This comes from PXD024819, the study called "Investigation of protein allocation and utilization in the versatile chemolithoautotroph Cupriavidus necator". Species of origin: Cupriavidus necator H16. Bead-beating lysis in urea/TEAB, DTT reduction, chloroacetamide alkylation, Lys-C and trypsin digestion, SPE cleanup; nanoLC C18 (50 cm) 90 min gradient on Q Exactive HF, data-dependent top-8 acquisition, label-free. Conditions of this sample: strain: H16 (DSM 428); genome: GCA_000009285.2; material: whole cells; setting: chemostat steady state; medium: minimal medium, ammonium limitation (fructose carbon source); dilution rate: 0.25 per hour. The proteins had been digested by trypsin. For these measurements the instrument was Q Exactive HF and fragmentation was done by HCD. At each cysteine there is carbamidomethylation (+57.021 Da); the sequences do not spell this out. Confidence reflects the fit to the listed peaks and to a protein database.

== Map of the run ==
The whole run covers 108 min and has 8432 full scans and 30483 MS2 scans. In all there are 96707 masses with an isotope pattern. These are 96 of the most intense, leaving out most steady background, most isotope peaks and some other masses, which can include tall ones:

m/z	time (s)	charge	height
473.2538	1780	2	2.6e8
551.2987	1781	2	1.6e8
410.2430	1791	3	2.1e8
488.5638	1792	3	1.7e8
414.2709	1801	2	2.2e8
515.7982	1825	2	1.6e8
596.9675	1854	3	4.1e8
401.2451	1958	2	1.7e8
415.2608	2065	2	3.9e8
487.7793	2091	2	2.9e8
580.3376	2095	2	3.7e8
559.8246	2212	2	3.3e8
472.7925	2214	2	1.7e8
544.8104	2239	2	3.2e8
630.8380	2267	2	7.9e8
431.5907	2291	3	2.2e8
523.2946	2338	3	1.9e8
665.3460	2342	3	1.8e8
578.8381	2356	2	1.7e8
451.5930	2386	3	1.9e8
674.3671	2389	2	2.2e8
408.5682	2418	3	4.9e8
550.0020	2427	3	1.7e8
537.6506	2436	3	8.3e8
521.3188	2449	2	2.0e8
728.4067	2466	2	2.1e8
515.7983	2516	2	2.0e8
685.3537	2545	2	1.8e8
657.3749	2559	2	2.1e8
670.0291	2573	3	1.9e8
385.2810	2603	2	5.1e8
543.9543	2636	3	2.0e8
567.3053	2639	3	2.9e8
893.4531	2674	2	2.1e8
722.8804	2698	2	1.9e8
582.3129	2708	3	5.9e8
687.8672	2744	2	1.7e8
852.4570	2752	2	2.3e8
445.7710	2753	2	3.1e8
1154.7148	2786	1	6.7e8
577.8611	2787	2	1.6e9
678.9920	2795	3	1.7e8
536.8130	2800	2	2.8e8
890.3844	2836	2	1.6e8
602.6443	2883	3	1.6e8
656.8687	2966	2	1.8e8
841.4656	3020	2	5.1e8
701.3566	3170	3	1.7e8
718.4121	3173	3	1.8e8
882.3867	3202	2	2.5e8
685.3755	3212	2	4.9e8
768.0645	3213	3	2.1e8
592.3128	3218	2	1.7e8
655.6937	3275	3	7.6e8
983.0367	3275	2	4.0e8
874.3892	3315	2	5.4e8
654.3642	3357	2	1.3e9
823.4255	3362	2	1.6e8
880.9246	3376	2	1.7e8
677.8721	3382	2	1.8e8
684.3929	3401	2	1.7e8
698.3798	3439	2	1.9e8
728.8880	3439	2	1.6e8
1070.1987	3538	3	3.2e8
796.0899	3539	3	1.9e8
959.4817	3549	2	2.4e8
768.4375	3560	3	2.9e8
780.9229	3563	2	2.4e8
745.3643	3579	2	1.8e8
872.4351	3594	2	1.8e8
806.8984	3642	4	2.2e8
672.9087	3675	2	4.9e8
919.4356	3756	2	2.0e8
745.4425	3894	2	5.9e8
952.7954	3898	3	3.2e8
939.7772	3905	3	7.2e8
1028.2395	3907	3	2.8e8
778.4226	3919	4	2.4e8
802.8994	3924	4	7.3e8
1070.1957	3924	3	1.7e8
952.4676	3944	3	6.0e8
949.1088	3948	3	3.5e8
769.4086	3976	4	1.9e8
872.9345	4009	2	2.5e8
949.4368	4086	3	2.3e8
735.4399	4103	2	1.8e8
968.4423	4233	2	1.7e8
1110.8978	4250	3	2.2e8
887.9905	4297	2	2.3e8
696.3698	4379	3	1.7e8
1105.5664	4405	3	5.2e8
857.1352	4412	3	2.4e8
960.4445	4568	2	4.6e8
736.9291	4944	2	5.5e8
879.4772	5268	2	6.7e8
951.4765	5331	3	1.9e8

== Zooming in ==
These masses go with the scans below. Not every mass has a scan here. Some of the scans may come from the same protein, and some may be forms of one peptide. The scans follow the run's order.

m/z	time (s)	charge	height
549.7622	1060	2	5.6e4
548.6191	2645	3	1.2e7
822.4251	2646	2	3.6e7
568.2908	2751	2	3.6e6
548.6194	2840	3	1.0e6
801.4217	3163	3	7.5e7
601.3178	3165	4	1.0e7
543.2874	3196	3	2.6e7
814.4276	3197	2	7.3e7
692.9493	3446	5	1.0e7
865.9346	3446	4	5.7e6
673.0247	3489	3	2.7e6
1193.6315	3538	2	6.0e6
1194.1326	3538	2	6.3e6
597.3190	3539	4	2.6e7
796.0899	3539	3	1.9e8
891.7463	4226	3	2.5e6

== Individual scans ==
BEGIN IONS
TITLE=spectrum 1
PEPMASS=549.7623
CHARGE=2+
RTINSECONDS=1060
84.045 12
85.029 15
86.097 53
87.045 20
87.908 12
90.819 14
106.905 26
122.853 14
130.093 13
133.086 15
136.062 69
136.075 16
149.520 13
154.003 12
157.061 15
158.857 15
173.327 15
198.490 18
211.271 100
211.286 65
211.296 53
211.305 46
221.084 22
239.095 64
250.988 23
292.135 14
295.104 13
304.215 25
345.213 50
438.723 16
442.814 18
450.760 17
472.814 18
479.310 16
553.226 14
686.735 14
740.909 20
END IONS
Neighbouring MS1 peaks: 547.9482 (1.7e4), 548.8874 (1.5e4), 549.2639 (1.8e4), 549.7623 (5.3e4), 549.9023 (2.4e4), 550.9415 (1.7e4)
Explained peaks:
345.21 y3 +PTK
86.10 imm L/I
Best hit: SATM[Oxidation]SM[Oxidation]IPTK
Estimated probability: 0.60
Alternatives: another sequence or form 0.40

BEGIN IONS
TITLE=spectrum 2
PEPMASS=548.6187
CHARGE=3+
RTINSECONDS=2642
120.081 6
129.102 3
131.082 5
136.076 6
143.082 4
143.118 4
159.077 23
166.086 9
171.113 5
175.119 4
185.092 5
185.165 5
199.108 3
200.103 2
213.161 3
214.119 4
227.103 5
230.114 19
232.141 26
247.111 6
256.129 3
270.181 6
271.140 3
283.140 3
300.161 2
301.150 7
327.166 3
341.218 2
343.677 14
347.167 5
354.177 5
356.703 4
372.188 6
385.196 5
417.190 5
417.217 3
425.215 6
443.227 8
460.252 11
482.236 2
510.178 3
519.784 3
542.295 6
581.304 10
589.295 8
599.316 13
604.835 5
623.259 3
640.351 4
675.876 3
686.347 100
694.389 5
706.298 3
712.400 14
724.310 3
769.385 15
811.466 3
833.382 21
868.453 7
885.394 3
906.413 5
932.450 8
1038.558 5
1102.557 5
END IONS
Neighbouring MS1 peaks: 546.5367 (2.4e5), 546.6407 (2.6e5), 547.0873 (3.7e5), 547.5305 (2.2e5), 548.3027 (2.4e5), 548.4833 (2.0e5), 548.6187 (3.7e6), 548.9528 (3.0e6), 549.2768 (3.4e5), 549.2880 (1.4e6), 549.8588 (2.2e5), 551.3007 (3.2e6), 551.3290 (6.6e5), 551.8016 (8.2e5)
Explained peaks:
175.12 y1 +R
232.14 y2 +G
347.17 y3 +D
460.25 y4 +L
589.30 y5 +E
686.35 y6 +P
343.68 y6^2
833.38 y7 +M[Oxidation]
417.19 y7^2
932.45 y8 +V
1102.56 y10 +GL
159.08 b2 +TG
230.11 b3 +A
301.15 b4 +A
372.19 b5 +A
443.23 b6 +A
542.30 b7 +V
599.32 b8 +G
712.40 b9 +L
811.47 b10 +V
769.39 y7-CH4SO
385.20 y7-CH4SO^2
868.45 y8-CH4SO
1038.56 y10-CH4SO
283.14 b4-H2O
354.18 b5-H2O
425.22 b6-H2O
581.30 b8-H2O
694.39 b9-H2O
131.08 a2
143.08 internal-AA
143.12 internal-AV-CO
171.11 internal-AV
185.17 internal-LV-CO
199.11 internal-PE-CO
200.10 internal-GAA
213.16 internal-LV
214.12 internal-AAA
227.10 internal-PE
247.11 internal-VM[Oxidation]
270.18 internal-VGL
271.14 internal-GAAA
341.22 internal-AVGL
417.22 internal-GLVM[Oxidation]
Best hit: TGAAAAVGLVM[Oxidation]PELDGR
Estimated probability: 0.99

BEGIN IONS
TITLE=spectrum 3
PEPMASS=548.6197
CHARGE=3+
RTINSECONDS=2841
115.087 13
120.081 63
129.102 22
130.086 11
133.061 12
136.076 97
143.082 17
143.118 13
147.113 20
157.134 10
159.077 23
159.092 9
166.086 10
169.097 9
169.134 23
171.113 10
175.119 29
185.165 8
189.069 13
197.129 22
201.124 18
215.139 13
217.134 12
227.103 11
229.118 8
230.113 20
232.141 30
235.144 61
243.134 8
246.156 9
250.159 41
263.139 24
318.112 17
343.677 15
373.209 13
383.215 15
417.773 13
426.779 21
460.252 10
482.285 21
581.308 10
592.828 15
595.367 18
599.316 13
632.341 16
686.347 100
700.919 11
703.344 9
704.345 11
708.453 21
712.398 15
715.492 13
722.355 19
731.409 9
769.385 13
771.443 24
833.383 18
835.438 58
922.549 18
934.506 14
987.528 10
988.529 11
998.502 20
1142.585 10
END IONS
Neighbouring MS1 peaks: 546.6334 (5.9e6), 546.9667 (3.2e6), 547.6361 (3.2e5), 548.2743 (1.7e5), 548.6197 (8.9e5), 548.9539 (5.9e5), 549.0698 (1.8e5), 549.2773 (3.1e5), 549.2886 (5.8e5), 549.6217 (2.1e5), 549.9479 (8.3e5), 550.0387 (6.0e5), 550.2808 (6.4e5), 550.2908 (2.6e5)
The same precursor as scan 2, but 3 min later. The peaks in common include scan 2's b8, b9, y1, y2, y4, y6, y6^2 and y7.
Explained peaks:
175.12 y1 +R
232.14 y2 +G
460.25 y4 +LD
686.35 y6 +PE
343.68 y6^2
833.38 y7 +M[Oxidation]
159.08 b2 +TG
230.11 b3 +A
599.32 b8
712.40 b9 +L
769.39 y7-CH4SO
581.31 b8-H2O
Best hit: TGAAAAVGLVM[Oxidation]PELDGR
Estimated probability: 0.99

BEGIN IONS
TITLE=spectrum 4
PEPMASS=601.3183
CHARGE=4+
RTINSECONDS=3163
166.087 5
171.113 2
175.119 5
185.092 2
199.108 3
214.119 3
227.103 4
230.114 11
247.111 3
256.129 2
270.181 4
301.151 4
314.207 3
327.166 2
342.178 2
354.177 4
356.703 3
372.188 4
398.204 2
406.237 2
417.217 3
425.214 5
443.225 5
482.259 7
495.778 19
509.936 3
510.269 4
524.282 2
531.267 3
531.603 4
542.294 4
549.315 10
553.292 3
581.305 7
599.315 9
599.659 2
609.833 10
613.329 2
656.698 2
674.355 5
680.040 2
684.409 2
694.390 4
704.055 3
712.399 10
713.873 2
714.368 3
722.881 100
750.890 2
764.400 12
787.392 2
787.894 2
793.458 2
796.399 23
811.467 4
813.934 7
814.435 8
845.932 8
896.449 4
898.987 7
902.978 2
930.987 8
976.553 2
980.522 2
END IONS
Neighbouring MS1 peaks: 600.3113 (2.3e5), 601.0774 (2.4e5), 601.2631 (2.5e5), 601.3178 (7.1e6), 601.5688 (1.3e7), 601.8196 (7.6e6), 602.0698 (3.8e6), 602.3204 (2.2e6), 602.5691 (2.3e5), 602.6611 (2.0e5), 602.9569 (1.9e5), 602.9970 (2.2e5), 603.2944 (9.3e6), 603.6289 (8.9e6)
Compared with scan 3, this peptide measures about 758.41 Da heavier. The peaks in common include that scan's b3, b8, b9 and y1. Moved by the same mass, divided by the ion's charge: that scan's y6^2 to 722.88 (y13^2 here).
Explained peaks:
175.12 y1 +R
549.32 y5
495.78 y9^2
553.29 y10^2 +D
609.83 y11^2 +L
674.36 y12^2 +E
722.88 y13^2 +P
482.26 y13^3
796.40 y14^2 +M[Oxidation]
531.27 y14^3
845.93 y15^2 +V
930.99 y17^2 +GL
980.52 y18^2 +V
230.11 b3 +TGA
301.15 b4 +A
372.19 b5 +A
443.23 b6 +A
542.29 b7 +V
599.32 b8 +G
712.40 b9 +L
811.47 b10 +V
713.87 y13-H2O^2
714.37 y13-NH3^2
764.40 y14-CH4SO^2
787.39 y14-H2O^2
813.93 y15-CH4SO^2
898.99 y17-CH4SO^2
354.18 b5-H2O
425.21 b6-H2O
524.28 b7-H2O
581.31 b8-H2O
694.39 b9-H2O
793.46 b10-H2O
684.41 a9
171.11 internal-AV
199.11 internal-PE-CO
214.12 internal-AAA
227.10 internal-PE
247.11 internal-VM[Oxidation]
270.18 internal-VGL
417.22 internal-GLVM[Oxidation]
531.60 y14^3 M+1
787.89 y14-H2O^2 M+1
814.44 y15-CH4SO^2 M+1
Best hit: TGAAAAVGLVM[Oxidation]PELDGRLDGFAVR
Estimated probability: 0.99

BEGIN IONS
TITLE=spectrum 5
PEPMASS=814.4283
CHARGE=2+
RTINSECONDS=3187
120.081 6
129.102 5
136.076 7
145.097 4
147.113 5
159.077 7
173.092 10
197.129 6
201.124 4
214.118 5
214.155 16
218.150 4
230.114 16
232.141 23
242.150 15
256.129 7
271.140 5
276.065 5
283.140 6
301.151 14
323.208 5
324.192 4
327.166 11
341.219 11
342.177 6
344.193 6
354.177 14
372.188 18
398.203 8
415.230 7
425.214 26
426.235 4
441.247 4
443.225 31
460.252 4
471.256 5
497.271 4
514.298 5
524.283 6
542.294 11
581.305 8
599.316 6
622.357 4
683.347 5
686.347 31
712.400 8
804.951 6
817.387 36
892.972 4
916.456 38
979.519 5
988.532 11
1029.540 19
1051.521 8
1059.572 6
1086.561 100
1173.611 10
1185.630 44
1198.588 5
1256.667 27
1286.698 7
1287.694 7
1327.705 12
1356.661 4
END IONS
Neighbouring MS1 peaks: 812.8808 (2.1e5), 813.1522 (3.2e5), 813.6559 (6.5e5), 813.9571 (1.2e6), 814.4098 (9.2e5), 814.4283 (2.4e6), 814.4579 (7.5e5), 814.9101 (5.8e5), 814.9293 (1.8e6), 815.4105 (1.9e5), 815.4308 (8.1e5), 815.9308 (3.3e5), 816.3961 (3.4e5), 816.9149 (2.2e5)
Against scan 2, this peptide measures about 15.99 Da lighter. The peaks in common include scan 2's b5, b6, b7, b8, b9, y2, y4 and y6. Shifted by that mass: that scan's y7 to 817.39, y8 to 916.46, y10 to 1086.56.
Explained peaks:
232.14 y2 +GR
460.25 y4 +LD
686.35 y6 +PE
817.39 y7 +M
916.46 y8 +V
1029.54 y9 +L
1086.56 y10 +G
1185.63 y11 +V
1256.67 y12 +A
1327.71 y13 +A
159.08 b2 +TG
230.11 b3 +A
301.15 b4 +A
372.19 b5 +A
443.23 b6 +A
542.29 b7 +V
599.32 b8 +G
712.40 b9 +L
283.14 b4-H2O
354.18 b5-H2O
425.21 b6-H2O
524.28 b7-H2O
581.31 b8-H2O
344.19 a5
415.23 a6
514.30 a7
214.12 internal-AAA
242.15 internal-AAV
271.14 internal-GAAA
341.22 internal-AVGL
Best hit: TGAAAAVGLVMPELDGR
Estimated probability: 0.99

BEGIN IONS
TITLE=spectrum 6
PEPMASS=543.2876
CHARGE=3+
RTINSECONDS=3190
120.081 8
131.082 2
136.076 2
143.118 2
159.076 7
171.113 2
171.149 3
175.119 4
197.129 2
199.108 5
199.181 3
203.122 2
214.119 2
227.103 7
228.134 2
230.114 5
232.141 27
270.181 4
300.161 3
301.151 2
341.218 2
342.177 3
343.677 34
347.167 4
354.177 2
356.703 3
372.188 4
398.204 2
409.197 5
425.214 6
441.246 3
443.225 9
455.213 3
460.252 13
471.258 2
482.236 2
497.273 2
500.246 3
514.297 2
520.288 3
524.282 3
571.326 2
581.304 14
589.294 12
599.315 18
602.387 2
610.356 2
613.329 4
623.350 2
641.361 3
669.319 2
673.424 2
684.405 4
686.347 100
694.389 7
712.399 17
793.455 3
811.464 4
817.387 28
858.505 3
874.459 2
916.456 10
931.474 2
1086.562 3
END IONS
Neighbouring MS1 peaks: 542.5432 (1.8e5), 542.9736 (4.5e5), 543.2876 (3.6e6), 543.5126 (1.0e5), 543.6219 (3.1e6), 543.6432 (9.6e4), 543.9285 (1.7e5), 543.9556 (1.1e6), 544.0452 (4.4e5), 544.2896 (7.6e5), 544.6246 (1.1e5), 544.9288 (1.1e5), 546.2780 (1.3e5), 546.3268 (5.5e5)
The same neutral mass as scan 5, in a different charge state and at about the same time. Recurring here: scan 5's b8, b9, y2, y4, y6, y7, y8 and y10.
Explained peaks:
175.12 y1 +R
232.14 y2 +G
347.17 y3 +D
460.25 y4 +L
589.29 y5 +E
686.35 y6 +P
343.68 y6^2
817.39 y7 +M
409.20 y7^2
916.46 y8 +V
1086.56 y10 +GL
159.08 b2 +TG
230.11 b3 +A
301.15 b4 +A
372.19 b5 +A
443.23 b6 +A
599.32 b8 +VG
712.40 b9 +L
811.46 b10 +V
669.32 y6-NH3
354.18 b5-H2O
425.21 b6-H2O
524.28 b7-H2O
581.30 b8-H2O
694.39 b9-H2O
793.46 b10-H2O
131.08 a2
684.41 a9
143.12 internal-AV-CO
171.11 internal-AV
199.11 internal-PE-CO
214.12 internal-AAA
227.10 internal-PE
228.13 internal-AVG
270.18 internal-VGL
341.22 internal-AVGL
455.21 internal-PELD
Best hit: TGAAAAVGLVMPELDGR
Estimated probability: 0.99

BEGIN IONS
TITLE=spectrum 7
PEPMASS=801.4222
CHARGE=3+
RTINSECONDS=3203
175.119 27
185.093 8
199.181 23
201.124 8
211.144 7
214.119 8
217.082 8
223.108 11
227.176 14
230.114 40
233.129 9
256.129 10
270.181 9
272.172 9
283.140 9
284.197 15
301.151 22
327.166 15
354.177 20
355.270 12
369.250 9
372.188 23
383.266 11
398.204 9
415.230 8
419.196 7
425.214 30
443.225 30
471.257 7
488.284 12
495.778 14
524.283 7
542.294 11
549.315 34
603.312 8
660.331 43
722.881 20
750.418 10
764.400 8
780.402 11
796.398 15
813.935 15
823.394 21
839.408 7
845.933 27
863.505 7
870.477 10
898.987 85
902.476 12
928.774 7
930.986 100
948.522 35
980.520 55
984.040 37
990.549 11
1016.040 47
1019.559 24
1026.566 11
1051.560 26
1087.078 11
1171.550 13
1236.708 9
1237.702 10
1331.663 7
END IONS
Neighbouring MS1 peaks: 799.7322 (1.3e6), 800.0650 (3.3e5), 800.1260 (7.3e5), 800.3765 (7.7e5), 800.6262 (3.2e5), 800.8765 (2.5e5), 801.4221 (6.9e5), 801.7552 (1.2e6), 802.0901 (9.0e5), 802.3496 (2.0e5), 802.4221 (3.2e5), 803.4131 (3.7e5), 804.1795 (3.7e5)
Same neutral mass as scan 4, at another charge. Shared peaks include that scan's y1, y5, y9^2, y13^2, y14^2, y15^2, y17^2 and y18^2.
Explained peaks:
175.12 y1 +R
549.32 y5
990.55 y9
495.78 y9^2
722.88 y13^2
796.40 y14^2 +M[Oxidation]
845.93 y15^2 +V
902.48 y16^2 +L
930.99 y17^2 +G
980.52 y18^2 +V
1016.04 y19^2 +A
1051.56 y20^2 +A
1087.08 y21^2 +A
230.11 b3 +TGA
301.15 b4 +A
372.19 b5 +A
443.23 b6 +A
542.29 b7 +V
764.40 y14-CH4SO^2
813.94 y15-CH4SO^2
870.48 y16-CH4SO^2
898.99 y17-CH4SO^2
948.52 y18-CH4SO^2
984.04 y19-CH4SO^2
1019.56 y20-CH4SO^2
283.14 b4-H2O
354.18 b5-H2O
425.21 b6-H2O
524.28 b7-H2O
415.23 a6
214.12 internal-AAA
270.18 internal-VGL
369.25 internal-VGLV
Best hit: TGAAAAVGLVM[Oxidation]PELDGRLDGFAVR
Estimated probability: 0.99

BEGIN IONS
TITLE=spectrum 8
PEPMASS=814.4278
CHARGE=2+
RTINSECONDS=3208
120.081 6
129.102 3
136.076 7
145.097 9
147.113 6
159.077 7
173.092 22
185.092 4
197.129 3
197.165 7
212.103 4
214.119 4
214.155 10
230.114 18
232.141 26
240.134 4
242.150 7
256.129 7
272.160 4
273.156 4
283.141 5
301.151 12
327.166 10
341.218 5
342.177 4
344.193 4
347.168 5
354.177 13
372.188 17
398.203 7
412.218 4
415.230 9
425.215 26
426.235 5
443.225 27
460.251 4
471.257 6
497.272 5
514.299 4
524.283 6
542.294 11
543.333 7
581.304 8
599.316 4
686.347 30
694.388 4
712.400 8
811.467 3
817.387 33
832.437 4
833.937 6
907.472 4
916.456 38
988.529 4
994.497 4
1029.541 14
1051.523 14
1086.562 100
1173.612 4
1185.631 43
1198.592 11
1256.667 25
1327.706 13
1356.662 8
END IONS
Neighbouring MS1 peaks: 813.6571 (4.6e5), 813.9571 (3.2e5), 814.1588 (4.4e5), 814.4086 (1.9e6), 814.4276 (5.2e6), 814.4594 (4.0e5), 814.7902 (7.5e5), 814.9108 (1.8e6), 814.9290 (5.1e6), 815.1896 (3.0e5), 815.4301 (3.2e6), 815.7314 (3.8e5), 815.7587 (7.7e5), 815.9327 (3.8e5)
Same neutral mass as scan 6, at another charge and at about the same time. The peaks in common include that scan's b10, y2, y3, y4, y6, y7, y8 and y10.
Explained peaks:
232.14 y2 +GR
347.17 y3 +D
460.25 y4 +L
686.35 y6 +PE
817.39 y7 +M
916.46 y8 +V
1029.54 y9 +L
1086.56 y10 +G
1185.63 y11 +V
1256.67 y12 +A
1327.71 y13 +A
159.08 b2 +TG
230.11 b3 +A
301.15 b4 +A
372.19 b5 +A
443.23 b6 +A
542.29 b7 +V
599.32 b8 +G
712.40 b9 +L
811.47 b10 +V
212.10 b3-H2O
283.14 b4-H2O
354.18 b5-H2O
425.22 b6-H2O
524.28 b7-H2O
581.30 b8-H2O
694.39 b9-H2O
273.16 a4
344.19 a5
415.23 a6
514.30 a7
214.12 internal-AAA
242.15 internal-AAV
341.22 internal-AVGL
Best hit: TGAAAAVGLVMPELDGR
Estimated probability: 0.99

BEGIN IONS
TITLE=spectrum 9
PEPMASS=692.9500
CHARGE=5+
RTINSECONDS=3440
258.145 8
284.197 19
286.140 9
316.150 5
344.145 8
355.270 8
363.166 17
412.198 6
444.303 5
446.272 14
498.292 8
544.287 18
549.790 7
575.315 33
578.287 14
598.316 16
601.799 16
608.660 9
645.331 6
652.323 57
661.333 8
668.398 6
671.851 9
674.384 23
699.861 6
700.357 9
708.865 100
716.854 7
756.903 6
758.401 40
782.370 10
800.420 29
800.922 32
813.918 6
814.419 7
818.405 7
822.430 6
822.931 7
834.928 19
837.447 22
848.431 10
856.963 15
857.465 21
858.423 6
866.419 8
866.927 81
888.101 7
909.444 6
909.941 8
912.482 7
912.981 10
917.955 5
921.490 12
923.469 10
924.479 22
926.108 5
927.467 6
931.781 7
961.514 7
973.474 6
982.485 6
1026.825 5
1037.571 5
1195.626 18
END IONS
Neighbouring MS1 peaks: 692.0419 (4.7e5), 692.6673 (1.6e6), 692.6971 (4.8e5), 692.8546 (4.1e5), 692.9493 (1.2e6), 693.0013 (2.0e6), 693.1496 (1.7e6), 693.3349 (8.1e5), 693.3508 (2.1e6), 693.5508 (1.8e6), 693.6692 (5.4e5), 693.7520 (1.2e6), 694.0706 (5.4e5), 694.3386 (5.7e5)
Explained peaks:
444.30 y3 +LRR
544.29 y8^2
601.80 y9^2 +D
652.32 y10^2 +T
708.87 y11^2 +L
758.40 y12^2 +V
822.43 y13^2 +Q
888.10 y22^3
931.78 y23^3 +M
1026.83 y26^3 +N[Deamidated]GL
284.20 b3 +LGL
498.29 b5 +VN[Deamidated]
668.40 b7 +GL
909.44 b17^2
973.47 b18^2 +Q
699.86 y11-H2O^2
700.36 y11-NH3^2
813.92 y13-NH3^2
286.14 internal-N[Deamidated]GL
316.15 internal-TDV
814.42 y13-NH3^2 M+1
822.93 y13^2 M+1
909.94 b17^2 M+1
Best hit: LGLVN[Deamidated]GLMTTVHSYTNDQVLTDVYHEDLRR
Estimated probability: 0.85
Alternatives: another sequence or form 0.15

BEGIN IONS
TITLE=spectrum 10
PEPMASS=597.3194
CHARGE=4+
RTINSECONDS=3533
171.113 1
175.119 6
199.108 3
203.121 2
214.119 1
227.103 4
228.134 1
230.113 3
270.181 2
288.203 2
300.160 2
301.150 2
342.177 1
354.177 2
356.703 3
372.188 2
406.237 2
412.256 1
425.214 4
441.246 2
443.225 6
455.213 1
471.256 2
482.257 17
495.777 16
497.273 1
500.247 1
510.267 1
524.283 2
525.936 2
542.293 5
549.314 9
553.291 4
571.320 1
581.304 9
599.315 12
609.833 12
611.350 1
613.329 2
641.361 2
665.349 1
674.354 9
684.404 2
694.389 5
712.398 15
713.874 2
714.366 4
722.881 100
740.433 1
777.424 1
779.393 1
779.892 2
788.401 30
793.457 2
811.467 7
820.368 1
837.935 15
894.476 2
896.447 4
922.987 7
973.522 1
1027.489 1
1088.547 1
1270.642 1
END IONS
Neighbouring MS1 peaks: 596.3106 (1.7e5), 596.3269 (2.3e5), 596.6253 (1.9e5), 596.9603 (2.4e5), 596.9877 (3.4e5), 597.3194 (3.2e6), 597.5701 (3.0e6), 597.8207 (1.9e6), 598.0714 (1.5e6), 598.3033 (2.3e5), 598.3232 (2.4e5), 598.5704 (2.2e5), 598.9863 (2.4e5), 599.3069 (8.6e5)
Compared with scan 4, this peptide measures about 16.00 Da lighter. Recurring here: that scan's y1, y5, y9^2, y10^2, y11^2, y12^2, y13^2 and y13^3. Moved by the same mass, divided by the ion's charge: scan 4's y14^2 to 788.40, y14^3 to 525.94, y15^2 to 837.94, y17^2 to 922.99.
Explained peaks:
175.12 y1 +R
549.31 y5
777.42 y7 +LD
495.78 y9^2 +GR
553.29 y10^2 +D
609.83 y11^2 +L
674.35 y12^2 +E
722.88 y13^2 +P
482.26 y13^3
788.40 y14^2 +M
525.94 y14^3
837.94 y15^2 +V
894.48 y16^2 +L
922.99 y17^2 +G
230.11 b3 +TGA
301.15 b4 +A
372.19 b5 +A
443.23 b6 +A
542.29 b7 +V
599.32 b8 +G
712.40 b9 +L
811.47 b10 +V
973.52 y9-NH3
1088.55 y10-NH3
665.35 y12-H2O^2
713.87 y13-H2O^2
714.37 y13-NH3^2
779.39 y14-H2O^2
779.89 y14-NH3^2
354.18 b5-H2O
425.21 b6-H2O
524.28 b7-H2O
581.30 b8-H2O
694.39 b9-H2O
793.46 b10-H2O
571.32 a8
684.40 a9
171.11 internal-AV
199.11 internal-PE-CO
214.12 internal-AAA
227.10 internal-PE
228.13 internal-AVG
270.18 internal-VGL
455.21 internal-PELD
Best hit: TGAAAAVGLVMPELDGRLDGFAVR
Estimated probability: 0.99

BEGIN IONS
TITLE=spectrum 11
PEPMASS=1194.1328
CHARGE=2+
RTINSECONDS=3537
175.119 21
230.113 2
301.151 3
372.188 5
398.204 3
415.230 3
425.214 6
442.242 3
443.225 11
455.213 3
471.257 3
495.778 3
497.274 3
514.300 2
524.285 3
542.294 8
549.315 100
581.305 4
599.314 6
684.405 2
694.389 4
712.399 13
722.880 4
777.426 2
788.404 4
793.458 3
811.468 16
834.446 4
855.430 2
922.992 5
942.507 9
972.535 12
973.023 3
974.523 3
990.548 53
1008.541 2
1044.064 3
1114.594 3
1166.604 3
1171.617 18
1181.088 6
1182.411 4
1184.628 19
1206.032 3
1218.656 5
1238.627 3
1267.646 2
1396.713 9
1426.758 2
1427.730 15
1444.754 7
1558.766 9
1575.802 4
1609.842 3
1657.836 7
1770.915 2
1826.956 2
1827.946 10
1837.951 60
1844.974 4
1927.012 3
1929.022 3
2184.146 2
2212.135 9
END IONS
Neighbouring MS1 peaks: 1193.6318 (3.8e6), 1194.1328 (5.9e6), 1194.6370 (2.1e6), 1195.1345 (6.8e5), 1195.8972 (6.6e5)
Explained peaks:
175.12 y1 +R
549.32 y5
777.43 y7 +LD
990.55 y9 +GR
1218.66 y11 +LD
1444.75 y13 +PE
722.88 y13^2
1575.80 y14 +M
788.40 y14^2
1844.97 y17 +GLV
922.99 y17^2
1114.59 y22^2
230.11 b3 +TGA
301.15 b4 +A
372.19 b5 +A
443.23 b6 +A
542.29 b7 +V
599.31 b8 +G
712.40 b9 +L
811.47 b10 +V
942.51 b11 +M
1396.71 b15
1609.84 b17 +GR
1837.95 b19 +LD
2212.14 b23
1427.73 y13-NH3
1558.77 y14-NH3
1657.84 y15-NH3
1770.92 y16-NH3
1826.96 y17-H2O
1827.95 y17-NH3
1927.01 y18-NH3
425.21 b6-H2O
524.29 b7-H2O
581.31 b8-H2O
694.39 b9-H2O
793.46 b10-H2O
415.23 a6
514.30 a7
684.41 a9
2184.15 a23
1184.63 precursor-H2O^2
442.24 internal-LDGR
455.21 internal-PELD
Best hit: TGAAAAVGLVMPELDGRLDGFAVR at M+1
Estimated probability: 0.99

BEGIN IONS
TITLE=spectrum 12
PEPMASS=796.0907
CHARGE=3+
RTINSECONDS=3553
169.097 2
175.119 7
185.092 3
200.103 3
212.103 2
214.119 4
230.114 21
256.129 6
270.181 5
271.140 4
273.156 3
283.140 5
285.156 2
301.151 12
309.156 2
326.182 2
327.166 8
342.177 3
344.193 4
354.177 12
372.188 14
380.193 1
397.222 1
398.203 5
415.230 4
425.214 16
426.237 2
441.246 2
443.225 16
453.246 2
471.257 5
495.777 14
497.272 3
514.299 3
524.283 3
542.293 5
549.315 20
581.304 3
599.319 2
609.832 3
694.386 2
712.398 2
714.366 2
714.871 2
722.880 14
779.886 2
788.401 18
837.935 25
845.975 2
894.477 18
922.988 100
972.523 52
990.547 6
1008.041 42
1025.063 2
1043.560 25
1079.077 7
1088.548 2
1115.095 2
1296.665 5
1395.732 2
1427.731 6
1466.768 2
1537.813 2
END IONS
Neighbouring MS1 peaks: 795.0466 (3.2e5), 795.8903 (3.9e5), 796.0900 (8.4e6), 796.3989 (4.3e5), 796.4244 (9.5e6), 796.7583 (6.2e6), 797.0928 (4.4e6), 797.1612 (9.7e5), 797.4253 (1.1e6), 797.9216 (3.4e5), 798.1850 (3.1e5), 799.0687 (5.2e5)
Same neutral mass as scan 10, at another charge and at about the same time. Recurring here: that scan's y5, y9^2, y11^2, y13^2, y14^2, y15^2, y16^2 and y17^2.
Explained peaks:
175.12 y1 +R
549.32 y5
990.55 y9
495.78 y9^2
609.83 y11^2 +LD
722.88 y13^2 +PE
788.40 y14^2 +M
837.94 y15^2 +V
894.48 y16^2 +L
922.99 y17^2 +G
972.52 y18^2 +V
1008.04 y19^2 +A
1043.56 y20^2 +A
1079.08 y21^2 +A
230.11 b3 +TGA
301.15 b4 +A
372.19 b5 +A
443.23 b6 +A
542.29 b7 +V
599.32 b8 +G
712.40 b9 +L
1088.55 y10-NH3
1427.73 y13-NH3
714.37 y13-NH3^2
779.89 y14-NH3^2
212.10 b3-H2O
283.14 b4-H2O
354.18 b5-H2O
425.21 b6-H2O
524.28 b7-H2O
581.30 b8-H2O
694.39 b9-H2O
273.16 a4
344.19 a5
415.23 a6
514.30 a7
200.10 internal-GAA
214.12 internal-AAA
270.18 internal-VGL
271.14 internal-GAAA
285.16 internal-AAAA
714.87 y13-NH3^2 M+1
Best hit: TGAAAAVGLVMPELDGRLDGFAVR
Estimated probability: 0.99

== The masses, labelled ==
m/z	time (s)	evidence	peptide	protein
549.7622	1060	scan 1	SATM[Oxidation]SM[Oxidation]IPTK (uncertain)	cbbGC (or a close relative), if the peptide is right
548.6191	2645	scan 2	TGAAAAVGLVM[Oxidation]PELDGR	cbbGC (or a close relative)
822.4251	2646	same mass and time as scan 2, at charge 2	TGAAAAVGLVM[Oxidation]PELDGR	cbbGC (or a close relative)
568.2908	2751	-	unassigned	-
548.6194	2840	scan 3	TGAAAAVGLVM[Oxidation]PELDGR	cbbGC (or a close relative)
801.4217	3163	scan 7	TGAAAAVGLVM[Oxidation]PELDGRLDGFAVR	cbbGC (or a close relative)
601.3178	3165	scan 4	TGAAAAVGLVM[Oxidation]PELDGRLDGFAVR	cbbGC (or a close relative)
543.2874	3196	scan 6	TGAAAAVGLVMPELDGR	cbbGC (or a close relative)
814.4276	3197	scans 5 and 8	TGAAAAVGLVMPELDGR	cbbGC (or a close relative)
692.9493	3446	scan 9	LGLVN[Deamidated]GLMTTVHSYTNDQVLTDVYHEDLRR	cbbGC
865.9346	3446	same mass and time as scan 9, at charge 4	LGLVN[Deamidated]GLMTTVHSYTNDQVLTDVYHEDLRR	cbbGC
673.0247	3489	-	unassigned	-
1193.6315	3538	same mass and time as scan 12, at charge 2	TGAAAAVGLVMPELDGRLDGFAVR	cbbGC (or a close relative)
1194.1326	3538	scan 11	TGAAAAVGLVMPELDGRLDGFAVR at M+1	cbbGC (or a close relative)
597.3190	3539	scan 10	TGAAAAVGLVMPELDGRLDGFAVR	cbbGC (or a close relative)
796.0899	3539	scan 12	TGAAAAVGLVMPELDGRLDGFAVR	cbbGC (or a close relative)
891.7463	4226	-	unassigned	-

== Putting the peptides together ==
- Scans 2, 3, 4, 5, 6, 7, 8, 9, 10, 11 and 12: 3 peptides of Glyceraldehyde-3-phosphate dehydrogenase, chromosomal (cbbGC, P50321). These scans cover residues 171-200 and 213-236 of its 336 residues. 2 of the peptides could also come from a close relative. Scan 1 may belong here too.